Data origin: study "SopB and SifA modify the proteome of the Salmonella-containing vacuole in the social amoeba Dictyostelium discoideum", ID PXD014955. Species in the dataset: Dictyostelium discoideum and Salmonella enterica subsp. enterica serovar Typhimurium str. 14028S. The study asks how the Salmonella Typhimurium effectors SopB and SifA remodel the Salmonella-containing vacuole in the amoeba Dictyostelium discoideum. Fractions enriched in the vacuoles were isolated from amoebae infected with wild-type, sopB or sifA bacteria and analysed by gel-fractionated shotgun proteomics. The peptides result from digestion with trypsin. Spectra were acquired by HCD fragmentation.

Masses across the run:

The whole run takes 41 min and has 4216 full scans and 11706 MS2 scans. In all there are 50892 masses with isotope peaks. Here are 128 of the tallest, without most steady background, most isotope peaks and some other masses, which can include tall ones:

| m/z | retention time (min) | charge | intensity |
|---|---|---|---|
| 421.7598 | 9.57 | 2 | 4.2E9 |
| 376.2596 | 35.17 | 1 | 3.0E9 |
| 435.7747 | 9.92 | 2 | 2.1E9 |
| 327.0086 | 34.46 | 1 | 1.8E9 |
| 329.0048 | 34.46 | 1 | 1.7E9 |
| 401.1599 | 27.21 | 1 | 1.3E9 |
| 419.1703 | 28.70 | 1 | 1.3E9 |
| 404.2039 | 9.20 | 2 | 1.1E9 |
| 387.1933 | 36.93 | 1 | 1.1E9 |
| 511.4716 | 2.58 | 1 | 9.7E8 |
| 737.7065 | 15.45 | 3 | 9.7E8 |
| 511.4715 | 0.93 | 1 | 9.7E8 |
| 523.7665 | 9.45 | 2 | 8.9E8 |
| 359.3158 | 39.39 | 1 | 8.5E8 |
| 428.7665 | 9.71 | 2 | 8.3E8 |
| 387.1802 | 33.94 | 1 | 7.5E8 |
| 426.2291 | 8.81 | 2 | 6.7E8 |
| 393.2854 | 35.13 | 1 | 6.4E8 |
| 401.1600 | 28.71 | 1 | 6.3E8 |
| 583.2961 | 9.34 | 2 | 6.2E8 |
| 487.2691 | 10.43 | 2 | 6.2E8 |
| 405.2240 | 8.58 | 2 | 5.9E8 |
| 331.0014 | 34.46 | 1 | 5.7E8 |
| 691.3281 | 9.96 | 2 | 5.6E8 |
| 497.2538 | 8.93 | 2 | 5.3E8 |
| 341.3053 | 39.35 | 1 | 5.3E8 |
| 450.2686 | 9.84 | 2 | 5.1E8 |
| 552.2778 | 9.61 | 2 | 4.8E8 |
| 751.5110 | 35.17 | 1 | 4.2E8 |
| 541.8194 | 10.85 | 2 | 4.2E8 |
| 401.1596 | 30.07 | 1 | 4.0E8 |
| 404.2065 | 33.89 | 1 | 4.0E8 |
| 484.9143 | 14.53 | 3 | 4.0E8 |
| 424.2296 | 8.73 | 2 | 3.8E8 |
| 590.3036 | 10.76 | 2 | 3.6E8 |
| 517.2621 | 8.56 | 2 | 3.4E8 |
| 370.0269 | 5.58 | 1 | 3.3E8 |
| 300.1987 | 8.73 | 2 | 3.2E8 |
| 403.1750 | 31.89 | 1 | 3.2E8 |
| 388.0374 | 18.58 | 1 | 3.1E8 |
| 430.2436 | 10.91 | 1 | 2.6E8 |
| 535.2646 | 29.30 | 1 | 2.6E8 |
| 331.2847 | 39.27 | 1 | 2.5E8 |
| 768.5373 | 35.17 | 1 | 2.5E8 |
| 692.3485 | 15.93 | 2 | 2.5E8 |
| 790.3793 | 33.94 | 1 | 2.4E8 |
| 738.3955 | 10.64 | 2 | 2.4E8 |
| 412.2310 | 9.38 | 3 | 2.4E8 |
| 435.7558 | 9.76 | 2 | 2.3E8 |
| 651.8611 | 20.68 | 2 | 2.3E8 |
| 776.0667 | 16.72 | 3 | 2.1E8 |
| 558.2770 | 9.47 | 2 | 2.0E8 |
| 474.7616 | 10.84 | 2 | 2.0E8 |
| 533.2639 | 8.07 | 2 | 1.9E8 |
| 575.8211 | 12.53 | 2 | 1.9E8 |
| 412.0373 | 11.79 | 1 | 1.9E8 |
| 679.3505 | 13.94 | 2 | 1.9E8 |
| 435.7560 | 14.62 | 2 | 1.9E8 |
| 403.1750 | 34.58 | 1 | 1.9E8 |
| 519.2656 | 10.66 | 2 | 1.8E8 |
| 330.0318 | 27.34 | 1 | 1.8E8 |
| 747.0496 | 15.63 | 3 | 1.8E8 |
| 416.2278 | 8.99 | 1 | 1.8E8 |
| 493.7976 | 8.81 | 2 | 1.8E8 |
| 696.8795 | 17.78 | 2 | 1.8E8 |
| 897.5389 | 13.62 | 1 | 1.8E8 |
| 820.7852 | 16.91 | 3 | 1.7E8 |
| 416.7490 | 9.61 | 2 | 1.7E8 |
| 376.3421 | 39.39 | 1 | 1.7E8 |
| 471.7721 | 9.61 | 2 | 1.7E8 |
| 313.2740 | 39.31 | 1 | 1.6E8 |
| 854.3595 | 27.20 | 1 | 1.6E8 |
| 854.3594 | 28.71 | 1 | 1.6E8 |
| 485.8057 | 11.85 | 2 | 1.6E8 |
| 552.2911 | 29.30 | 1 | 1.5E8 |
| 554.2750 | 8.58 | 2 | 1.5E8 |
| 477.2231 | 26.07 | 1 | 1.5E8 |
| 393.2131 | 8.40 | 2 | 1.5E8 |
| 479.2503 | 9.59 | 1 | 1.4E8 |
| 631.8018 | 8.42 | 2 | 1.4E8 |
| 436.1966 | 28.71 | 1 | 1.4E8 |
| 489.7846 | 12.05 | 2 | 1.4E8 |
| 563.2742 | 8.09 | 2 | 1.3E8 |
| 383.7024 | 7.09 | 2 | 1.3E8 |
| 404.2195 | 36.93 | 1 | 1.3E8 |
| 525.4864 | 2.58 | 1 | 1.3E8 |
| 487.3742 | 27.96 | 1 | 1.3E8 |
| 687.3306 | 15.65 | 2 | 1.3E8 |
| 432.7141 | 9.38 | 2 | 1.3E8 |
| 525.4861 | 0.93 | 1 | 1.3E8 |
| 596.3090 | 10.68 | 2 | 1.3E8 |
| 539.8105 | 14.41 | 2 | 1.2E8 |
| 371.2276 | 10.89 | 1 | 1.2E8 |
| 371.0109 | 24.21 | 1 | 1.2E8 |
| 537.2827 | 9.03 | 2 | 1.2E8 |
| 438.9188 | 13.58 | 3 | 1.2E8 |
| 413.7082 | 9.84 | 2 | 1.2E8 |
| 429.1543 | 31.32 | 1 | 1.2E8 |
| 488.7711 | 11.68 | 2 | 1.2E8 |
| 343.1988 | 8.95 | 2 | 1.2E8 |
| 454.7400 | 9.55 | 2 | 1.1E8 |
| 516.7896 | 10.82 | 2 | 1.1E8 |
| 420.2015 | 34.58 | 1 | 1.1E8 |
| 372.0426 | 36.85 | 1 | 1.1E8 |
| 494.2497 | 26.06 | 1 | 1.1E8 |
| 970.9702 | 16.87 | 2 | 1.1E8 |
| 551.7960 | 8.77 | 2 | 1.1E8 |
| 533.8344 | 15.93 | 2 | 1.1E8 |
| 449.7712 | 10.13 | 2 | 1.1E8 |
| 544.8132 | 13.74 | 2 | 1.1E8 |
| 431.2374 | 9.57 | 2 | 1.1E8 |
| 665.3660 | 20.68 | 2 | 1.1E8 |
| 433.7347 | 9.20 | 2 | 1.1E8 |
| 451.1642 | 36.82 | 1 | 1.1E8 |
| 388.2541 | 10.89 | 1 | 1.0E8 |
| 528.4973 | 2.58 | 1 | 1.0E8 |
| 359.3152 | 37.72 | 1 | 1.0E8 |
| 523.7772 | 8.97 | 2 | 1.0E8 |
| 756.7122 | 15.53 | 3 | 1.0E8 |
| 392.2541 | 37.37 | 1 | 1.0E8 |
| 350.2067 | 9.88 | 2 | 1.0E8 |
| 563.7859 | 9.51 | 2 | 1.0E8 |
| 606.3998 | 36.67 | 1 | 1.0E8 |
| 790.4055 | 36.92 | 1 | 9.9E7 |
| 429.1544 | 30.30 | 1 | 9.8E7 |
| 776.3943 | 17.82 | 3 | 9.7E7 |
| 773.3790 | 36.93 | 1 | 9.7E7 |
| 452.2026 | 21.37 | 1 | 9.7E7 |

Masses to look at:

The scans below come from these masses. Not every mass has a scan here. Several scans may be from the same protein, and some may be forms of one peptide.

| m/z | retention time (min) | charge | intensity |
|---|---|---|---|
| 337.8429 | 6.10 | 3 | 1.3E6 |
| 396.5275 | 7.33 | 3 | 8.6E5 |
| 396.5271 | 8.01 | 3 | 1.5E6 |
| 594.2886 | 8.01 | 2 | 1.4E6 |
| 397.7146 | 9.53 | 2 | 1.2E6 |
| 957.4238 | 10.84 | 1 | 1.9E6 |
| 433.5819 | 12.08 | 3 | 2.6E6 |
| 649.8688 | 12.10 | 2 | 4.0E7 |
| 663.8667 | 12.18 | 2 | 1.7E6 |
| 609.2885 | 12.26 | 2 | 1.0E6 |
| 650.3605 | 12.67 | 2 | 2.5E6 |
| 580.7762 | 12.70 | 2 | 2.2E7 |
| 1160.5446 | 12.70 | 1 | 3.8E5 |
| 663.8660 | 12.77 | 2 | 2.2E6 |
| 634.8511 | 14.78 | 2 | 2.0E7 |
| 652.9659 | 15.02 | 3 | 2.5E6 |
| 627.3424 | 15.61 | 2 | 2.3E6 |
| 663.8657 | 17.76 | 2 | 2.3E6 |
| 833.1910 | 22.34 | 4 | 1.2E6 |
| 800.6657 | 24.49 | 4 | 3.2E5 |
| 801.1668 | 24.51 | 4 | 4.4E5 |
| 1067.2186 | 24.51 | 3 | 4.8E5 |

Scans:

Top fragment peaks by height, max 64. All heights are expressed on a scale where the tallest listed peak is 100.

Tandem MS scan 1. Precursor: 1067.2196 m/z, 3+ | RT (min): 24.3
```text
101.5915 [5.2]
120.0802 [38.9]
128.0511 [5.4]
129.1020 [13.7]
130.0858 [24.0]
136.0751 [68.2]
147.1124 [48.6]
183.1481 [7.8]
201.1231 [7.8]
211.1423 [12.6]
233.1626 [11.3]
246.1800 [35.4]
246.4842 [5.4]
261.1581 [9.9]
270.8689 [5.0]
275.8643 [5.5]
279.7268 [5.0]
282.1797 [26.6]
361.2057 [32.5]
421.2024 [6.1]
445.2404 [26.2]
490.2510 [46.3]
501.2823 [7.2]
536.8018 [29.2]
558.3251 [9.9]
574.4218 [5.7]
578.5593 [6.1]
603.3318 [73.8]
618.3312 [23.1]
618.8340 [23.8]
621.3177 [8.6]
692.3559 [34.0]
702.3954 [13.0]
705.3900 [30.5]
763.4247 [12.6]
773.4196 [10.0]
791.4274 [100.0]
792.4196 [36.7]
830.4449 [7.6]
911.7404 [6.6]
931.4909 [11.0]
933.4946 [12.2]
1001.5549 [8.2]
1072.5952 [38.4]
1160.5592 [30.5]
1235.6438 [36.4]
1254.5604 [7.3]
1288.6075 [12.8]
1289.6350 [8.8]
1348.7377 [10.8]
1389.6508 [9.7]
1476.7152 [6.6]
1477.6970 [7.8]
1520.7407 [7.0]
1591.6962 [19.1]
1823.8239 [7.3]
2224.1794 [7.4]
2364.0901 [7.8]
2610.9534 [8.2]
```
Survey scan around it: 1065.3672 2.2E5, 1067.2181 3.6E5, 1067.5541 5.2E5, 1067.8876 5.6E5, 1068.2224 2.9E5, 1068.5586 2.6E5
Annotation: y1 147.11, y2 246.18, y3 361.21, y4 490.25, y5 603.33, y6 702.40, y7 830.44, y8 931.49, y10 1160.56, y11 1288.61, y12 1389.65, y13 1476.72, b3 421.20, b5 621.32, b6 692.36, b7 791.43, b9 1001.55, b9++ 501.28, b10 1072.60, b10++ 536.80, b11 1235.64, b11++ 618.33, b12 1348.74, b26++ 1477.70, y1-H2O 129.10, y1-NH3 130.09, b7-H2O 773.42, a7 763.42, int(PL-CO) 183.15, int(SI) 201.12, int(PL) 211.14, int(LF-CO) 233.16, int(LF) 261.16, int(PLA) 282.18, int(PLAY) 445.24, int(PLAYL) 558.33, int(PLAYLF) 705.39, imm(F) 120.08, imm(Y) 136.08, b11++ 13C 618.83
ID: KYESIAVPLAYLFIDSTQDNTQVLEDVK
Chance of being right: 99%
Alternative assignments: none

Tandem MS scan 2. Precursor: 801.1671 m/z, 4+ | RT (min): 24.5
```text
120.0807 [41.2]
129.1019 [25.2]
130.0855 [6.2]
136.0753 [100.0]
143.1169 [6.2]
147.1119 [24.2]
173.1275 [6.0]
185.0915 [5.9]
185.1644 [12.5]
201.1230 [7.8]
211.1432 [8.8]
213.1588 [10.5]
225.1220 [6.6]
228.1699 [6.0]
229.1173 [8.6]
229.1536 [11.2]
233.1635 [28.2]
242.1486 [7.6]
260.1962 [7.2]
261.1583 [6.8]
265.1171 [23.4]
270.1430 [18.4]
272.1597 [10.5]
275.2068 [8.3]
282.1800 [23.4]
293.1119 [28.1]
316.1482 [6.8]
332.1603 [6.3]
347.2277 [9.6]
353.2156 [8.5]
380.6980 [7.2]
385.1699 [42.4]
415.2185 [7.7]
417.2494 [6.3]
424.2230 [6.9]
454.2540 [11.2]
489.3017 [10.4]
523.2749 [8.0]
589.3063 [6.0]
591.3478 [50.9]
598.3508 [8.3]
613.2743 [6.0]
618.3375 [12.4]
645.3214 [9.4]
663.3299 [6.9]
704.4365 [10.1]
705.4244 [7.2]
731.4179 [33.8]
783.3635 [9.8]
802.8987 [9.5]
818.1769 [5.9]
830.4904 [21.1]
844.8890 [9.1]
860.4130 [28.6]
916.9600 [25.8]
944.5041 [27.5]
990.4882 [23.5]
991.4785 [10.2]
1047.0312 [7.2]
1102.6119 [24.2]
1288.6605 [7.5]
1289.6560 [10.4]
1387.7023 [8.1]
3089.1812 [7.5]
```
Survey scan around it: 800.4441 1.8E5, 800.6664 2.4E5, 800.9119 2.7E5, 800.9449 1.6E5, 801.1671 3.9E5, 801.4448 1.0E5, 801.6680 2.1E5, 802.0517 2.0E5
Annotation: y1 147.11, y2 275.21, y4 489.30, y5 618.34, y6 731.42, y7 830.49, y11 1288.66, y14++ 802.90, y15++ 860.41, y16++ 916.96, y17++ 990.49, y18++ 1047.03, b2 293.11, b6 663.33, b9 944.50, y1-H2O 129.10, y1-NH3 130.09, b6-H2O 645.32, a2 265.12, int(SI-CO) 173.13, int(VL-CO) 185.16, int(SI) 201.12, int(PL) 211.14, int(VL) 213.16, int(VK) 228.17, int(ID) 229.12, int(LF-CO) 233.16, int(LF) 261.16, int(SIA) 272.16, int(PLA) 282.18, int(IDS) 316.15, imm(F) 120.08, imm(Y) 136.08, y11 13C 1289.66
ID: YESIAVPLAYLFIDSTQDNTQVLEDVKK at M+2
Chance of being right: 99%
Alternative assignments: none

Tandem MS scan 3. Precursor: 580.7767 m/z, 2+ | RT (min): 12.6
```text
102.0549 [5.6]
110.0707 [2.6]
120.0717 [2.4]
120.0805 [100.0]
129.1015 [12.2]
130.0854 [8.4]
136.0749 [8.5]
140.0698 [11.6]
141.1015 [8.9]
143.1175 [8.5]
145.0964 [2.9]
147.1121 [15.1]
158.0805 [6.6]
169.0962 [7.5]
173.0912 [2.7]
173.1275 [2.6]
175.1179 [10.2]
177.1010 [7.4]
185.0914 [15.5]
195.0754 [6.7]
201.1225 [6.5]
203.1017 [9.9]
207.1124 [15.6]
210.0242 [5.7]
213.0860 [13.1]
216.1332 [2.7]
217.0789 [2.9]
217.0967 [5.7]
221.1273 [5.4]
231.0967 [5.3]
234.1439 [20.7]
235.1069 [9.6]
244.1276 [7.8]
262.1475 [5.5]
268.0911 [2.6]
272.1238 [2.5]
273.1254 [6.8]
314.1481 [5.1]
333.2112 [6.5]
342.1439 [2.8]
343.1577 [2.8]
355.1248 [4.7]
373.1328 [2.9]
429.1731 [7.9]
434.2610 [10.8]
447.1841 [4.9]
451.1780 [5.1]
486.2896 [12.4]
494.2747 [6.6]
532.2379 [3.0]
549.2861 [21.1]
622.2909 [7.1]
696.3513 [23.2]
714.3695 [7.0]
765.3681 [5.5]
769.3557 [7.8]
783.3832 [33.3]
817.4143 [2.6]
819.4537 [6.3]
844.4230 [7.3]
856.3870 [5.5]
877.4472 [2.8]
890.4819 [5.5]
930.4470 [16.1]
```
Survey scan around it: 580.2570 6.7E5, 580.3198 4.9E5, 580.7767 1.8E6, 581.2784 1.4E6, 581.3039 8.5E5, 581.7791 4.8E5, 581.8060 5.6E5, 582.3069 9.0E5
Annotation: y1 147.11, y2 234.14, y3 333.21, y4 434.26, y5 549.29, y6 696.35, y7 783.38, y8 930.45, b2 231.10, y1-H2O 129.10, y1-NH3 130.09, y2-H2O 216.13, y7-H2O 765.37, b2-H2O 213.09, b4-H2O 447.18, a1 102.05, a2 203.10, int(TV-CO) 173.13, int(TV) 201.12, int(FS-CO) 207.11, int(DT) 217.08, int(FS-H2O) 217.10, int(FS) 235.11, int(SFDT) 451.18, imm(F) 120.08
ID: ETFSFDTVSK
Chance of being right: 99%
Alternative assignments: none

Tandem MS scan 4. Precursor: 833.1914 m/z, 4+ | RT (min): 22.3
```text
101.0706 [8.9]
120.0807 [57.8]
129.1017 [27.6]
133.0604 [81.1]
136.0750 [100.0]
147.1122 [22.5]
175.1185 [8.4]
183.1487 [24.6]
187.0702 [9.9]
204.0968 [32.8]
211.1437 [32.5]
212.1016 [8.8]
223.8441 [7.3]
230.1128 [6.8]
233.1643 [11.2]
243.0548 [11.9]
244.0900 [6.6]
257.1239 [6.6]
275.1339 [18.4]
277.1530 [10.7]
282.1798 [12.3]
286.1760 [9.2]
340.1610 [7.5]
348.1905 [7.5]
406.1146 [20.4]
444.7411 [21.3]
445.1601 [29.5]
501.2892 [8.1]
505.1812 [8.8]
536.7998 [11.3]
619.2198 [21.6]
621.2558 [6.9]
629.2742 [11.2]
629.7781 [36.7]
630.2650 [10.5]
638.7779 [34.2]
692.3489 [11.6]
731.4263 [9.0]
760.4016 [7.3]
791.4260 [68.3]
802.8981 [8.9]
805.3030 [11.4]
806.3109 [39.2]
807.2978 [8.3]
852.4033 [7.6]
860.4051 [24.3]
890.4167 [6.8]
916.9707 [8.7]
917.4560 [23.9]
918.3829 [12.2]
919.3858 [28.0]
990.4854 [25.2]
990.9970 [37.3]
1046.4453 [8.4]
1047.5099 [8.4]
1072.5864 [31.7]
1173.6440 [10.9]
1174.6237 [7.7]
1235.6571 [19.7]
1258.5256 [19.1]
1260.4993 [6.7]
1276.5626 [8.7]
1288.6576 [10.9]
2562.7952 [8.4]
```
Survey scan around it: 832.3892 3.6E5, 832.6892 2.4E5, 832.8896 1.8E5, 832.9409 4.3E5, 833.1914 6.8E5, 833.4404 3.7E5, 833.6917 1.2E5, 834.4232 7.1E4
Annotation: y1 147.11, y6 731.43, y10 1173.64, y11 1288.66, y14++ 802.90, y15++ 860.41, y16++ 916.97, y17++ 990.49, b6 692.35, b7 791.43, b8++ 444.74, b9++ 501.29, b10 1072.59, b10++ 536.80, b11 1235.66, y1-H2O 129.10, b2-NH3 275.13, int(PLA) 282.18, int(LAY) 348.19, imm(Q) 101.07, imm(F) 120.08, imm(Y) 136.08
ID: KYESIAVPLAYLFIDSTQDNTQVLEDVKK at M+2
Chance of being right: 90%
Alternative assignments: none

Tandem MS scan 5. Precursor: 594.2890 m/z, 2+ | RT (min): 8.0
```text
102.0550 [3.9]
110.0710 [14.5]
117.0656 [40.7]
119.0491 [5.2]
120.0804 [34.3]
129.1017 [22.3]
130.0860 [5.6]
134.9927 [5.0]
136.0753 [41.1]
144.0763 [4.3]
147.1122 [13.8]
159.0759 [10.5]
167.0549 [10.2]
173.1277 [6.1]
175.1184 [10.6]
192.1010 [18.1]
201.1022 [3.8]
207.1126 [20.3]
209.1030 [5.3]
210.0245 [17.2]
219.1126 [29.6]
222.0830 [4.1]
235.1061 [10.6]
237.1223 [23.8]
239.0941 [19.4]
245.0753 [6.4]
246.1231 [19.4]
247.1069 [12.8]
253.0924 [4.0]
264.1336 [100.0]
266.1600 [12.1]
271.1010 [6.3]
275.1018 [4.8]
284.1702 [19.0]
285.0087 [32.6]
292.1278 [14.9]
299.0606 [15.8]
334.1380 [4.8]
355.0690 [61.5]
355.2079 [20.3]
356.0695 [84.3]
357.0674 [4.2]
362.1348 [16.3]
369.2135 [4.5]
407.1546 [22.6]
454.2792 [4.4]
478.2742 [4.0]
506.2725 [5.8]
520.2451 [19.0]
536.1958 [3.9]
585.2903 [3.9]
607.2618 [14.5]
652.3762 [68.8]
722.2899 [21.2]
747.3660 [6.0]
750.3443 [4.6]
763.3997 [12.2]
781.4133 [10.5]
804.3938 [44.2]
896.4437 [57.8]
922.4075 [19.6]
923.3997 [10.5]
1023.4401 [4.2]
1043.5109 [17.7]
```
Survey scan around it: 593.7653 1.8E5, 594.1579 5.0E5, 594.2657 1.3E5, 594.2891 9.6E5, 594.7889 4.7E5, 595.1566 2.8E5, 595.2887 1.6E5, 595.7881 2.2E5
Annotation: y1 147.11, y2 284.17, y3 355.21, y4 454.28, y6 652.38, y7 781.41, y8 896.44, y9 1043.51, b2 292.13, b3 407.15, b4 536.20, y1-H2O 129.10, y1-NH3 130.09, y2-H2O 266.16, y7-H2O 763.40, b9-H2O 1023.44, a1 117.07, a2 264.13, int(PTVA) 369.21, int(PTVAH) 506.27, imm(E) 102.06, imm(H) 110.07, imm(F) 120.08
ID: (cam)-SFDEPTVAHK
Chance of being right: 75%
Alternative assignments: none

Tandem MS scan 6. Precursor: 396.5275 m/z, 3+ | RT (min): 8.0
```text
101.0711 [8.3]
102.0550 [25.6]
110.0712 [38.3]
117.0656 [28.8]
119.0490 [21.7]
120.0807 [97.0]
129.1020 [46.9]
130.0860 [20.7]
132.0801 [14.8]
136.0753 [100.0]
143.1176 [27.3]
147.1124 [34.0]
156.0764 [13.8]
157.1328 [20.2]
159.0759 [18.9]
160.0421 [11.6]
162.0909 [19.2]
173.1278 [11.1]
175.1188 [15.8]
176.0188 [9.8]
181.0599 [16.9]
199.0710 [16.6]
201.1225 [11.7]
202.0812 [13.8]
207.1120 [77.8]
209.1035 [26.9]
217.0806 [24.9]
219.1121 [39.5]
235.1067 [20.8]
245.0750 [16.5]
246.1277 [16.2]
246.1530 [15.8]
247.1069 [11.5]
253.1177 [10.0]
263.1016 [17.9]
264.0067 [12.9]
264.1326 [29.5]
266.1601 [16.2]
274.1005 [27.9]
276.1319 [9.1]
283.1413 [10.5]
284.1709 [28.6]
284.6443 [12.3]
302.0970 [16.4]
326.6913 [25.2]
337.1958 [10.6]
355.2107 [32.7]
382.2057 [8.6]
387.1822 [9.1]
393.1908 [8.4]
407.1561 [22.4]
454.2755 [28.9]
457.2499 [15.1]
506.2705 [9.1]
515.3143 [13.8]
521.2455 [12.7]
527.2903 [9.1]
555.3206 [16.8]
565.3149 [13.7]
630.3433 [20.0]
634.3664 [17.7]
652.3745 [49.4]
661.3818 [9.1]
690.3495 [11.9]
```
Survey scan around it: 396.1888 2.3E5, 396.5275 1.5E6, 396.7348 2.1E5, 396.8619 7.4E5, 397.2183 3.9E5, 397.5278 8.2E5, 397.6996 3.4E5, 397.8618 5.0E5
Annotation: y1 147.11, y2 284.17, y3 355.21, y4 454.28, y5 555.32, y6 652.37, y6++ 326.69, b3 407.16, y1-H2O 129.10, y1-NH3 130.09, y2-H2O 266.16, y3-H2O 337.20, y6-H2O 634.37, y7-H2O++ 382.21, a1 117.07, a2 264.13, int(PTVAH) 506.27, imm(E) 102.06, imm(H) 110.07, imm(F) 120.08
ID: (cam)-SFDEPTVAHK
Chance of being right: 35%
Alternative assignments: SFD(cam)EPTVAHK (30%); SFDE(cam)PTVAHK (5%)

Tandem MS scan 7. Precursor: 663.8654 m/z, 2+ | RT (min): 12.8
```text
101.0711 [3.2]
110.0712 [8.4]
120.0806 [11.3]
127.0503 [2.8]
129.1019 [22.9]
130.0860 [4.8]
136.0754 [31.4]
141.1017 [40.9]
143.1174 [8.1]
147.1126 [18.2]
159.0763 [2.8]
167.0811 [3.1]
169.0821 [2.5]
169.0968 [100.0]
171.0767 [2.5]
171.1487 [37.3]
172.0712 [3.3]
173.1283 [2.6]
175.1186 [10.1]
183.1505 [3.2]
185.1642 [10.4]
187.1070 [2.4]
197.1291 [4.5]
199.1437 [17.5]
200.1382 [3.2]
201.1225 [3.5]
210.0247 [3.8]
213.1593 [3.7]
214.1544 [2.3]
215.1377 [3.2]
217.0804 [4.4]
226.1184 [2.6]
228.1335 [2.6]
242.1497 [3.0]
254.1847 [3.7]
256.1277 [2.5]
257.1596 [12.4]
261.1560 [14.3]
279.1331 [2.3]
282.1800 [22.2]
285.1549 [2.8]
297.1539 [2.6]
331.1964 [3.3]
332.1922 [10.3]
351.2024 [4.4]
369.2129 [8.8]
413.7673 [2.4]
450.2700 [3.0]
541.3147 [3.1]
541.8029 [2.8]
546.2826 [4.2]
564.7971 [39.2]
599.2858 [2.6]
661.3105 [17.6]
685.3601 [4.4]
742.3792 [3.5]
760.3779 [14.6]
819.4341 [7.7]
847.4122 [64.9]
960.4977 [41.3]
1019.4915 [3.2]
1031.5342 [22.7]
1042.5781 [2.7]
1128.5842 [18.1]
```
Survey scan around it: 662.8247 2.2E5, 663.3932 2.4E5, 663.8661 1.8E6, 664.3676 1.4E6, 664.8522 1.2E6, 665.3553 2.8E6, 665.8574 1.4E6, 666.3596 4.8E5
Annotation: y1 147.11, y2 261.16, y3 332.19, y5 546.28, y6 661.31, y7 760.38, y8 847.41, y9 960.50, y10 1031.53, y11 1128.58, y11++ 564.80, b2 199.14, y1-H2O 129.10, y1-NH3 130.09, y7-H2O 742.38, a2 171.15, int(PA-CO) 141.10, int(PA) 169.10, int(IS-CO) 173.13, int(SV) 187.11, int(VP) 197.13, int(IS) 201.12, int(PAI) 282.18, int(VAN) 285.15, int(PAIS) 369.21
ID: VVPAISVDS(fo)VANK
Chance of being right: 90%
Alternative assignments: none

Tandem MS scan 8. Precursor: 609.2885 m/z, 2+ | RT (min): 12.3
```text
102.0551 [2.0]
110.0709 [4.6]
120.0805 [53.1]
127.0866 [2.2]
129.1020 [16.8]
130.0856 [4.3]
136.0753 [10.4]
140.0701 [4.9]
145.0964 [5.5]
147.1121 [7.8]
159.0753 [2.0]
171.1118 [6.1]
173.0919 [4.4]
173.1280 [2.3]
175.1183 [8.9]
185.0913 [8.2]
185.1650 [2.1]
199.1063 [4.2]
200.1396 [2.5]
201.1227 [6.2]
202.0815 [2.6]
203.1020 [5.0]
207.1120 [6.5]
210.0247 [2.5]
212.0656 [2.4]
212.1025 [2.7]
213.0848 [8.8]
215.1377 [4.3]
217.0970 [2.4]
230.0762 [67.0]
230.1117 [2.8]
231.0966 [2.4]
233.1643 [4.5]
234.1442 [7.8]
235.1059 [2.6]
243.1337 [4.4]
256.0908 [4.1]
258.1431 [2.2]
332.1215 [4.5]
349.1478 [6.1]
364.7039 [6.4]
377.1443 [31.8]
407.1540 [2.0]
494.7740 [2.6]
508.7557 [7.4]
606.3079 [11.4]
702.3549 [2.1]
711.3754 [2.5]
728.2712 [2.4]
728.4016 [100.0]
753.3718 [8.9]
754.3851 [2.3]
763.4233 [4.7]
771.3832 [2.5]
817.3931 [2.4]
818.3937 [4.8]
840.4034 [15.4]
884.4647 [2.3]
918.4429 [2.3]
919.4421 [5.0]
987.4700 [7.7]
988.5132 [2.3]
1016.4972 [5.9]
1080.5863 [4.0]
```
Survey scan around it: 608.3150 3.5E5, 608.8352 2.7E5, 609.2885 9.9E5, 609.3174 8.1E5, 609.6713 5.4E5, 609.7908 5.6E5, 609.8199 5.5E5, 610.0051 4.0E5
Against scan 3, this peptide measures about 57.02 Da heavier. Recurring here: that scan's b2, y1 and y2. Moved by the same mass: scan 3's y5 to 606.31, y6 to 753.37, y7 to 840.40, y8 to 987.47.
Annotation: y1 147.11, y2 234.14, y5 606.31, y6 753.37, y7 840.40, y8 987.47, b2 231.10, y1-H2O 129.10, y1-NH3 130.09, b2-H2O 213.08, a1 102.06, a2 203.10, int(SFD(cam)) 407.15, imm(F) 120.08
ID: ETFSFD(cam)TVSK
Chance of being right: 70%
Alternative assignments: none

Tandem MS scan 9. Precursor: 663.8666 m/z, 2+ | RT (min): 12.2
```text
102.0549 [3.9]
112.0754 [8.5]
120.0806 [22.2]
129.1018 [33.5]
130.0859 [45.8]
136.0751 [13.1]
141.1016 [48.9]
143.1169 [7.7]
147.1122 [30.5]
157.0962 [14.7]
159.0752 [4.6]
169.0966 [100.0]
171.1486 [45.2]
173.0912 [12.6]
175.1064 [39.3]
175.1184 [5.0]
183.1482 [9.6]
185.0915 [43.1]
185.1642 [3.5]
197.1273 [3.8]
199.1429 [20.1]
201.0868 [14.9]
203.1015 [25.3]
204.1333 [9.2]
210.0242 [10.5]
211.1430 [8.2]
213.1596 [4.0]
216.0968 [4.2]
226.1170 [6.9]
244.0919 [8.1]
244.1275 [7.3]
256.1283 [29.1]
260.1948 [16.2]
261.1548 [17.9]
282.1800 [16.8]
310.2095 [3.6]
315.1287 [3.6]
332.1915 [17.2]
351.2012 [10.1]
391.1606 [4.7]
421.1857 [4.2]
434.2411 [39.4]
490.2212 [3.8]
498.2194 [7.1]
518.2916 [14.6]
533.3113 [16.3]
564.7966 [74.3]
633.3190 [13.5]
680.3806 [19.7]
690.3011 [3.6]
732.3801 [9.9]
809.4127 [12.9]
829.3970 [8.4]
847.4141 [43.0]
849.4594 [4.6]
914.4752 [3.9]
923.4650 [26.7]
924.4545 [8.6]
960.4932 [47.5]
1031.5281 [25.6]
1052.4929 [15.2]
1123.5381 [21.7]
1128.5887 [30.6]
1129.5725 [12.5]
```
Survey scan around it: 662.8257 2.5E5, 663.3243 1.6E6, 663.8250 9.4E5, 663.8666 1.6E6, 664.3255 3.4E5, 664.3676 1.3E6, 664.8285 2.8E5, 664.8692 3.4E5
Same precursor as scan 7. A modification may sit on another residue here, which would move the fragments between the two sites. Recurring here: that scan's y1, y2, y3, y8, y9, y10, y11 and y11++.
Annotation: y1 147.11, y2 261.15, y3 332.19, y5 518.29, y6 633.32, y7 732.38, y8 847.41, y9 960.49, y10 1031.53, y11 1128.59, y11++ 564.80, b2 199.14, y1-H2O 129.10, y1-NH3 130.09, y2-NH3 244.13, y8-H2O 829.40, a2 171.15, int(PAI) 282.18
ID: VVPAIS(fo)VDSVANK
Chance of being right: 90%
Alternative assignments: none

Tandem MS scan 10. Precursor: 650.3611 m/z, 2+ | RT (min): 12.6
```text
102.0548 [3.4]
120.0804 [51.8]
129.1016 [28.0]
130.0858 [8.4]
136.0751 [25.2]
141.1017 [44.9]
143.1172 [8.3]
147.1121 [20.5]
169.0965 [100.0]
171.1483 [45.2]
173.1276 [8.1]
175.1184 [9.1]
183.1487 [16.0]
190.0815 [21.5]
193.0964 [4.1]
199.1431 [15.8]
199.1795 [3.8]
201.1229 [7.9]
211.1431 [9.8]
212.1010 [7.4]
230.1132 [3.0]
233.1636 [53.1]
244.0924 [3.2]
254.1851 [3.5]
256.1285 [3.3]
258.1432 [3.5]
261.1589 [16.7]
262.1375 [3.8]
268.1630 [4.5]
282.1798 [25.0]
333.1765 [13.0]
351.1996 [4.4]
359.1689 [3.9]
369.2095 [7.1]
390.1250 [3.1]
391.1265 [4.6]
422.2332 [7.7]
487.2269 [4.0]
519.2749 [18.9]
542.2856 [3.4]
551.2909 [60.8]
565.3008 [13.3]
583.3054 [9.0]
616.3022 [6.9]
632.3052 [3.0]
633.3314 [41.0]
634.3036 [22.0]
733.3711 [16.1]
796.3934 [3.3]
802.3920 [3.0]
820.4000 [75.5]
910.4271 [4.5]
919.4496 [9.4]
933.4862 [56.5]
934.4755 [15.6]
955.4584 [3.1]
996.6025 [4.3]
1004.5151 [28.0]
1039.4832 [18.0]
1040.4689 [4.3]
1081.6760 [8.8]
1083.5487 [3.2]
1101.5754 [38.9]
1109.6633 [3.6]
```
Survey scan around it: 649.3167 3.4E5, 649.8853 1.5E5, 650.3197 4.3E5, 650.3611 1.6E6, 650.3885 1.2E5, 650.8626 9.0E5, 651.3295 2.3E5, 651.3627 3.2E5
Relative to scan 7, this peptide measures about 27.01 Da lighter. Shared peaks include scan 7's b2 and y1. Shifted by that mass: that scan's y5 to 519.27, y6 to 634.30, y7 to 733.37, y8 to 820.40, y9 to 933.49.
Annotation: y1 147.11, y2 262.14, y3 333.18, y5 519.27, y6 634.30, y7 733.37, y8 820.40, y9 933.49, y10 1004.52, y11 1101.58, y11++ 551.29, b2 199.14, y1-H2O 129.10, y1-NH3 130.09, y8-H2O 802.39, y11-H2O++ 542.29, a2 171.15, int(PA-CO) 141.10, int(PA) 169.10, int(IS-CO) 173.13, int(IS) 201.12, int(SVA) 258.14, int(VPA) 268.16, int(PAI) 282.18, int(PAIS) 369.21, int(PAISVD) 583.31
ID: VVPAISVDSVAN(deam)K
Chance of being right: 98%
Alternative assignments: none

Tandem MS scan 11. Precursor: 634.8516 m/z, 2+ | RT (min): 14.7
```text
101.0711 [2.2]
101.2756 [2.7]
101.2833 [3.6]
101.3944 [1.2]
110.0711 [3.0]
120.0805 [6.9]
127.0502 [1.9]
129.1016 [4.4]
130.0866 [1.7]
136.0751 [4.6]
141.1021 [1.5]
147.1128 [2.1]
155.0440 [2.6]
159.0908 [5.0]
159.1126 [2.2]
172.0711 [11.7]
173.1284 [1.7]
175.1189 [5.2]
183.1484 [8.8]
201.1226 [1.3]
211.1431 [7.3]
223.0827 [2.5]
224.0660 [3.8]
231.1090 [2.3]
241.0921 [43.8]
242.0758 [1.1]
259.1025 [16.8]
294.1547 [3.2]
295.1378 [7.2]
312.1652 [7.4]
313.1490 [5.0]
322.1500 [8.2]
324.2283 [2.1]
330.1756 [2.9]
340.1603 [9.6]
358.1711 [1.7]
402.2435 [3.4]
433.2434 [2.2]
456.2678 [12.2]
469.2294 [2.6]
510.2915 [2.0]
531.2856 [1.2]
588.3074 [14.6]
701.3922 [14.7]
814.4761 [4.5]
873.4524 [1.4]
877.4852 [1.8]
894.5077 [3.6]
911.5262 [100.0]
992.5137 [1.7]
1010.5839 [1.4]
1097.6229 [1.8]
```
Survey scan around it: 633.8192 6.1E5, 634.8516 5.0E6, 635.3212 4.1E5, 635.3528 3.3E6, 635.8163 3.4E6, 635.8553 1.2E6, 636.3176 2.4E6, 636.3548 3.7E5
Annotation: y1 175.12, y3 402.24, y4 531.29, y5 588.31, y6 701.39, y7 814.48, y8 911.53, y8++ 456.27, y9 1010.58, y10 1097.62, b2 172.07, b3 259.10, b4 358.17, y8-NH3 894.51, b2-NH3 155.04, b3-H2O 241.09, b3-NH3 242.08, b4-H2O 340.16, a3 231.11, a4 330.18, int(PL-CO) 183.15, int(PL) 211.14, int(PLL) 324.23, int(PLLGE) 510.29
ID: GNSVPLLGEINR
Chance of being right: 99%
Alternative assignments: none

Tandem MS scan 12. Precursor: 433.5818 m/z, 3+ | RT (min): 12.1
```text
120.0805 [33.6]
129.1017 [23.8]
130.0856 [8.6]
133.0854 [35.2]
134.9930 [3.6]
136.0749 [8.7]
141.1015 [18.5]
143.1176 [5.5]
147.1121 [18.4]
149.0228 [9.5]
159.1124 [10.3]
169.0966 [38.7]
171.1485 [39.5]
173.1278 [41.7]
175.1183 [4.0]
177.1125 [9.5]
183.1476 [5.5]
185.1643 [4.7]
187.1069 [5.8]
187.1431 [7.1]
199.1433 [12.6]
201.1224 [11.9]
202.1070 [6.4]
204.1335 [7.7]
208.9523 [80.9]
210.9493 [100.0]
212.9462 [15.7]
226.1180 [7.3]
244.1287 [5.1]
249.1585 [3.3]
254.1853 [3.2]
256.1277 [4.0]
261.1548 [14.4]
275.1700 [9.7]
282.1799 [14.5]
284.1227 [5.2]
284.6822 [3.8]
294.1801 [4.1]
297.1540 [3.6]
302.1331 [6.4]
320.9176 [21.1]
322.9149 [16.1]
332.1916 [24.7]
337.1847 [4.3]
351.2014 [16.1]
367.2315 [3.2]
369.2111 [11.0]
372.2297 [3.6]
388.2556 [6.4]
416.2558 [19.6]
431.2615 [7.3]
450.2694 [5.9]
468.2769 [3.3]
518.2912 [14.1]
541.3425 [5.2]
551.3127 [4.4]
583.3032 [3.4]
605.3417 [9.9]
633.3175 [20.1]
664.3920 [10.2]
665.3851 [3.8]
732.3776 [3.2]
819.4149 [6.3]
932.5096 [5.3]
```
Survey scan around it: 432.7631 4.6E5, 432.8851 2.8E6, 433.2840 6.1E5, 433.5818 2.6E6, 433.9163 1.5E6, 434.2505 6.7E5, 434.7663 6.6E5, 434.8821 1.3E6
Against scan 10, the neutral mass is about 0.98 Da lighter. Shared peaks include that scan's b2 and y1. Shifted by that mass: that scan's y2 to 261.15, y3 to 332.19, y5 to 518.29, y6 to 633.32, y8 to 819.41.
Annotation: y1 147.11, y2 261.15, y3 332.19, y4 431.26, y5 518.29, y6 633.32, y8 819.41, y9 932.51, b2 199.14, b4 367.23, y1-H2O 129.10, y1-NH3 130.09, y2-NH3 244.13, a2 171.15, int(PAI) 282.18, int(SVD-H2O) 284.12, int(SVD) 302.13, int(PAIS) 369.21, int(PAISV) 468.28, int(PAISVD) 583.30
ID: VVPAISVDSVANK
Chance of being right: 99%
Alternative assignments: none

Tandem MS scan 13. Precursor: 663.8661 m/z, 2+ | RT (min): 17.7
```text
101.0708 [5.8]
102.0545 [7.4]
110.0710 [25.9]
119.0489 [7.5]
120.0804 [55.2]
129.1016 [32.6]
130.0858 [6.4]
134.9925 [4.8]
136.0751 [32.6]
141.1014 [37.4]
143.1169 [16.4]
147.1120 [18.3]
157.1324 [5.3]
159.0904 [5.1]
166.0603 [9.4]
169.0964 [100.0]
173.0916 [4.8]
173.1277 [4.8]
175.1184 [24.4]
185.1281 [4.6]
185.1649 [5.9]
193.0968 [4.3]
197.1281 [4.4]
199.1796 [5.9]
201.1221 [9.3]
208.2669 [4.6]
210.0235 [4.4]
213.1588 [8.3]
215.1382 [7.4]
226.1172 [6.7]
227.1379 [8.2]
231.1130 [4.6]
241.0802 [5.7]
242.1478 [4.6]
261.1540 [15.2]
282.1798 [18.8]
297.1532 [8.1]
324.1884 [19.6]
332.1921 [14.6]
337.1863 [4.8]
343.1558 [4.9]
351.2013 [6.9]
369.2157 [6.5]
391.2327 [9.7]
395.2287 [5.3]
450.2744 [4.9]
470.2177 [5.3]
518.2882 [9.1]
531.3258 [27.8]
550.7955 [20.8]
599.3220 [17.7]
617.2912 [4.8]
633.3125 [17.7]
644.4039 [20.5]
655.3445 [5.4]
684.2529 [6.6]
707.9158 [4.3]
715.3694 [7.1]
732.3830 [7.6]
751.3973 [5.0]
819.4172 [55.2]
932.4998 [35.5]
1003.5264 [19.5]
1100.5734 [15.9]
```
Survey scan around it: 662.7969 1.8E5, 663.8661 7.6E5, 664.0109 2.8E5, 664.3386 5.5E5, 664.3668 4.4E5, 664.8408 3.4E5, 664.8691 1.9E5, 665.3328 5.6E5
Same precursor as scan 9, but 6 min later. A modification may sit on another residue here, which would move the fragments between the two sites. The peaks in common include that scan's y1, y2, y3, y5, y6 and y7.
Annotation: y1 147.11, y2 261.15, y3 332.19, y5 518.29, y6 633.31, y7 732.38, y8 819.42, y9 932.50, y10 1003.53, y11 1100.57, y11++ 550.80, b2 227.14, b3 324.19, b4 395.23, y1-H2O 129.10, y1-NH3 130.09, y7-NH3 715.37, precursor-NH3++ 655.34, int(PAI) 282.18
ID: (fo)-VVPAISVDSVANK
Chance of being right: 85%
Alternative assignments: none

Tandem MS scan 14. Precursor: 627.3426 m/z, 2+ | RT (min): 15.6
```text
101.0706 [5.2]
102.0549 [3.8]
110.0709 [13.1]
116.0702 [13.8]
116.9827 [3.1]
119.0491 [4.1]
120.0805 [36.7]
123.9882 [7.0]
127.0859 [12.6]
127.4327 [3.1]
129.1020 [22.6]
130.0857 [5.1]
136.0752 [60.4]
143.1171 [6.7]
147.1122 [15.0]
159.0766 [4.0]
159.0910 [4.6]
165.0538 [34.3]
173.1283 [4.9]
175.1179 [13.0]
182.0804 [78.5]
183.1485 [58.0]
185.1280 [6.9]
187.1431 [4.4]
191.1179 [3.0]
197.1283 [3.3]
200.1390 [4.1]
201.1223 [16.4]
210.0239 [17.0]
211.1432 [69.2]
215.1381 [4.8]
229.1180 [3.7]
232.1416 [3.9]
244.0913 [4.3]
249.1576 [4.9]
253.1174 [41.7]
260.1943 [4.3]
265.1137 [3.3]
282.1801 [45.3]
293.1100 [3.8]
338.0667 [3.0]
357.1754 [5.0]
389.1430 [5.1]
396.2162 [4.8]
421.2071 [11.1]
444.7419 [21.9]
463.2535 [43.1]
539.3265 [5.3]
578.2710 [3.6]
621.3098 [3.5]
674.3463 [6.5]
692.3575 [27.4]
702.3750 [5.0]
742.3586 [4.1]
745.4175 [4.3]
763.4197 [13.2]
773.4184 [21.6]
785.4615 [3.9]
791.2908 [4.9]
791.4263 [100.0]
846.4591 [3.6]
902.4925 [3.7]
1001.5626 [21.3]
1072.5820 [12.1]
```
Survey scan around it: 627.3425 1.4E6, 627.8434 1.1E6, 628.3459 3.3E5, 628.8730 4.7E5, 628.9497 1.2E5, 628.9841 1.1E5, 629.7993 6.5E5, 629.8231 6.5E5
Against scan 1, this peptide measures about 1945.97 Da lighter. Recurring here: that scan's b3, b6, b7 and b9.
Annotation: y1 182.08, y2 253.12, y4 463.25, b3 421.21, b6 692.36, b7 791.43, b7++ 396.22, b8++ 444.74, b9 1001.56, b6-H2O 674.35, b7-H2O 773.42, int(SI-CO) 173.13, int(PL-CO) 183.15, int(IA) 185.13, int(VP) 197.13, int(SI) 201.12, int(PL) 211.14, int(PLA) 282.18, int(YE) 293.11, imm(E) 102.05, imm(Y) 136.08
ID: KYESIAVPLAY
Chance of being right: 99%
Alternative assignments: none

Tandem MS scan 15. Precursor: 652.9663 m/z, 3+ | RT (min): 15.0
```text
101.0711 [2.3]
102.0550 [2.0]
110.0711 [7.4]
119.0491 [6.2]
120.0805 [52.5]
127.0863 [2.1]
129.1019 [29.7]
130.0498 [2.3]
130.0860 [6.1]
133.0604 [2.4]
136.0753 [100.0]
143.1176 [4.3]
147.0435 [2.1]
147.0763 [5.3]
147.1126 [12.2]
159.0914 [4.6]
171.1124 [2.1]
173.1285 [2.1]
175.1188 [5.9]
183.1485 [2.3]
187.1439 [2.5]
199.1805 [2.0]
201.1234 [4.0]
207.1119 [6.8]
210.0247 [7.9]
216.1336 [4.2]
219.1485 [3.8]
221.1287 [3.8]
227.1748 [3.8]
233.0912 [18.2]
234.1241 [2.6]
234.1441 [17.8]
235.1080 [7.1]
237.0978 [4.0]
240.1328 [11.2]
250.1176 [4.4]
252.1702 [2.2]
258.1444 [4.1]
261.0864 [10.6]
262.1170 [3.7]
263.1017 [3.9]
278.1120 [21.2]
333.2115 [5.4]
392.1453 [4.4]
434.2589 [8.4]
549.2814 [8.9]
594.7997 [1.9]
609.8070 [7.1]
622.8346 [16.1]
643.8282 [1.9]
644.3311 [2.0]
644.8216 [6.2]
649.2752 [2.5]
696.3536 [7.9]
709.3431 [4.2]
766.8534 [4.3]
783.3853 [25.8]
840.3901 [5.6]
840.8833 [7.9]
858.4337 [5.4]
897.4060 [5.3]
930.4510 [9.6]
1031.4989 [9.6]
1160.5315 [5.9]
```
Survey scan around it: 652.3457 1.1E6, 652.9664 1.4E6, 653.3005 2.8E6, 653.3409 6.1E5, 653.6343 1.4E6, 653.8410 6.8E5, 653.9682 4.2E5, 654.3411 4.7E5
Compared with scan 3, the neutral mass is about 796.34 Da heavier. Recurring here: that scan's y1, y2, y3, y4, y5, y6, y7 and y8.
Annotation: y1 147.11, y2 234.14, y3 333.21, y4 434.26, y5 549.28, y6 696.35, y7 783.39, y8 930.45, y9 1031.50, y10 1160.53, y11++ 644.82, y12++ 709.34, y13++ 766.85, y14++ 840.39, y15++ 897.41, b2 278.11, y1-H2O 129.10, y1-NH3 130.09, y2-H2O 216.13, b2-NH3 261.09, a2 250.12, int(TV-CO) 173.13, int(TV) 201.12, int(FS-CO) 207.11, int(NF-CO) 234.12, int(FS) 235.11, int(EK-H2O) 240.13, int(EK) 258.14, int(NF) 262.12, int(FD) 263.10, int(FDE) 392.15, imm(E) 102.06, imm(F) 120.08, imm(Y) 136.08
ID: YNFDEKETFSFDTVSK
Chance of being right: 99%
Alternative assignments: none

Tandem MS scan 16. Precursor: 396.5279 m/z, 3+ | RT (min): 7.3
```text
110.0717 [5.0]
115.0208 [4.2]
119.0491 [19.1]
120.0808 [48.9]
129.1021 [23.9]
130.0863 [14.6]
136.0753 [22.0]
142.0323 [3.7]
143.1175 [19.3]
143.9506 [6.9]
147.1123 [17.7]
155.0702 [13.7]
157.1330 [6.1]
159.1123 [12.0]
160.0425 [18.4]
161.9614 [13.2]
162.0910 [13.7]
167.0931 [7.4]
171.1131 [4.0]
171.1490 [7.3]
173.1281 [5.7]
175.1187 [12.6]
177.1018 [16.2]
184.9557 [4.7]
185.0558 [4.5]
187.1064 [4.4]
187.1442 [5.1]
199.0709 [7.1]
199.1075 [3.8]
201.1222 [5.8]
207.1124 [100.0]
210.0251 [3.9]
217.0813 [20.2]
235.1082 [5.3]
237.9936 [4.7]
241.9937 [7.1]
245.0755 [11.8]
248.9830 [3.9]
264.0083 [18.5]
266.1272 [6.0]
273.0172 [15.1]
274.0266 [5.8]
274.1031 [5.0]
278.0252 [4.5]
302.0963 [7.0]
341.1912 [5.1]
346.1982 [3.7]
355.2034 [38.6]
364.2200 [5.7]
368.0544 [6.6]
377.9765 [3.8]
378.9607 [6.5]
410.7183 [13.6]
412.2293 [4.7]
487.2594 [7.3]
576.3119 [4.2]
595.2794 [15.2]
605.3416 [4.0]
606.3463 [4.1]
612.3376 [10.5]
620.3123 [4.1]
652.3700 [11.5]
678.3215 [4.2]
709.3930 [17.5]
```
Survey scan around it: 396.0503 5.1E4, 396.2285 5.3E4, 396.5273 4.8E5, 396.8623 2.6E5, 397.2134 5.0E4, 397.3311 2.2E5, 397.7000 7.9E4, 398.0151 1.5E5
Annotation: y1 147.11, y2 341.19, y3 412.23, y5 612.34, y6 709.39, y6++ 355.20, b2 235.11, y1-H2O 129.10, y1-NH3 130.09, y6-H2O++ 346.20, y7-H2O++ 410.72, a2 207.11, imm(H) 110.07, imm(F) 120.08
ID: SFDEPTVAH(cam)K
Chance of being right: 90%
Alternative assignments: none

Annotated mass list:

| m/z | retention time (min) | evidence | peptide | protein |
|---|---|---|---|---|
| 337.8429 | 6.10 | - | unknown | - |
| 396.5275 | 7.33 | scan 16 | SFDEPTVAH(cam)K | pdi2 |
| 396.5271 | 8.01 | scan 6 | (cam)-SFDEPTVAHK (only a guess) | pdi2, if the peptide is right |
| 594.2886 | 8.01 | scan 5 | (cam)-SFDEPTVAHK (uncertain) | pdi2, if the peptide is right |
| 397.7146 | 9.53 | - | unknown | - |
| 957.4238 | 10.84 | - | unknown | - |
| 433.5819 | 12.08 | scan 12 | VVPAISVDSVANK | pdi2 |
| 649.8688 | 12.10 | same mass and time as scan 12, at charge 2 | VVPAISVDSVANK | pdi2 |
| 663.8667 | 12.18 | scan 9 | VVPAIS(fo)VDSVANK | pdi2 |
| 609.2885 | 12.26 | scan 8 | ETFSFD(cam)TVSK (uncertain) | pdi2, if the peptide is right |
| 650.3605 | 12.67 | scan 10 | VVPAISVDSVAN(deam)K | pdi2 |
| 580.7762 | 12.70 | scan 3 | ETFSFDTVSK | pdi2 |
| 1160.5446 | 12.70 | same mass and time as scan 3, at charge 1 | ETFSFDTVSK | pdi2 |
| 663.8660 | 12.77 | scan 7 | VVPAISVDS(fo)VANK | pdi2 |
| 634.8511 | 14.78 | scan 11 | GNSVPLLGEINR | pdi2 |
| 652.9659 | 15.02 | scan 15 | YNFDEKETFSFDTVSK | pdi2 |
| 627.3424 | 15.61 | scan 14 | KYESIAVPLAY | pdi2 |
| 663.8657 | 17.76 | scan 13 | (fo)-VVPAISVDSVANK | pdi2 |
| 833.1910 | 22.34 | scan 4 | KYESIAVPLAYLFIDSTQDNTQVLEDVKK at M+2 | pdi2 |
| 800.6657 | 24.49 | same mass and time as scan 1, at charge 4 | KYESIAVPLAYLFIDSTQDNTQVLEDVK | pdi2 |
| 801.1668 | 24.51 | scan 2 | YESIAVPLAYLFIDSTQDNTQVLEDVKK at M+2 | pdi2 |
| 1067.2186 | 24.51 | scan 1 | KYESIAVPLAYLFIDSTQDNTQVLEDVK | pdi2 |

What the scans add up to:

- Scans 1, 2, 3, 4, 7, 9, 10, 11, 12, 13, 14, 15 and 16: 9 peptides of Protein disulfide-isomerase 2 (pdi2, Q54EN4). These scans cover residues 222-231, 245-256, 261-289, 321-333 and 336-351 of its 513 residues. Scans 5, 6 and 8 may belong here too.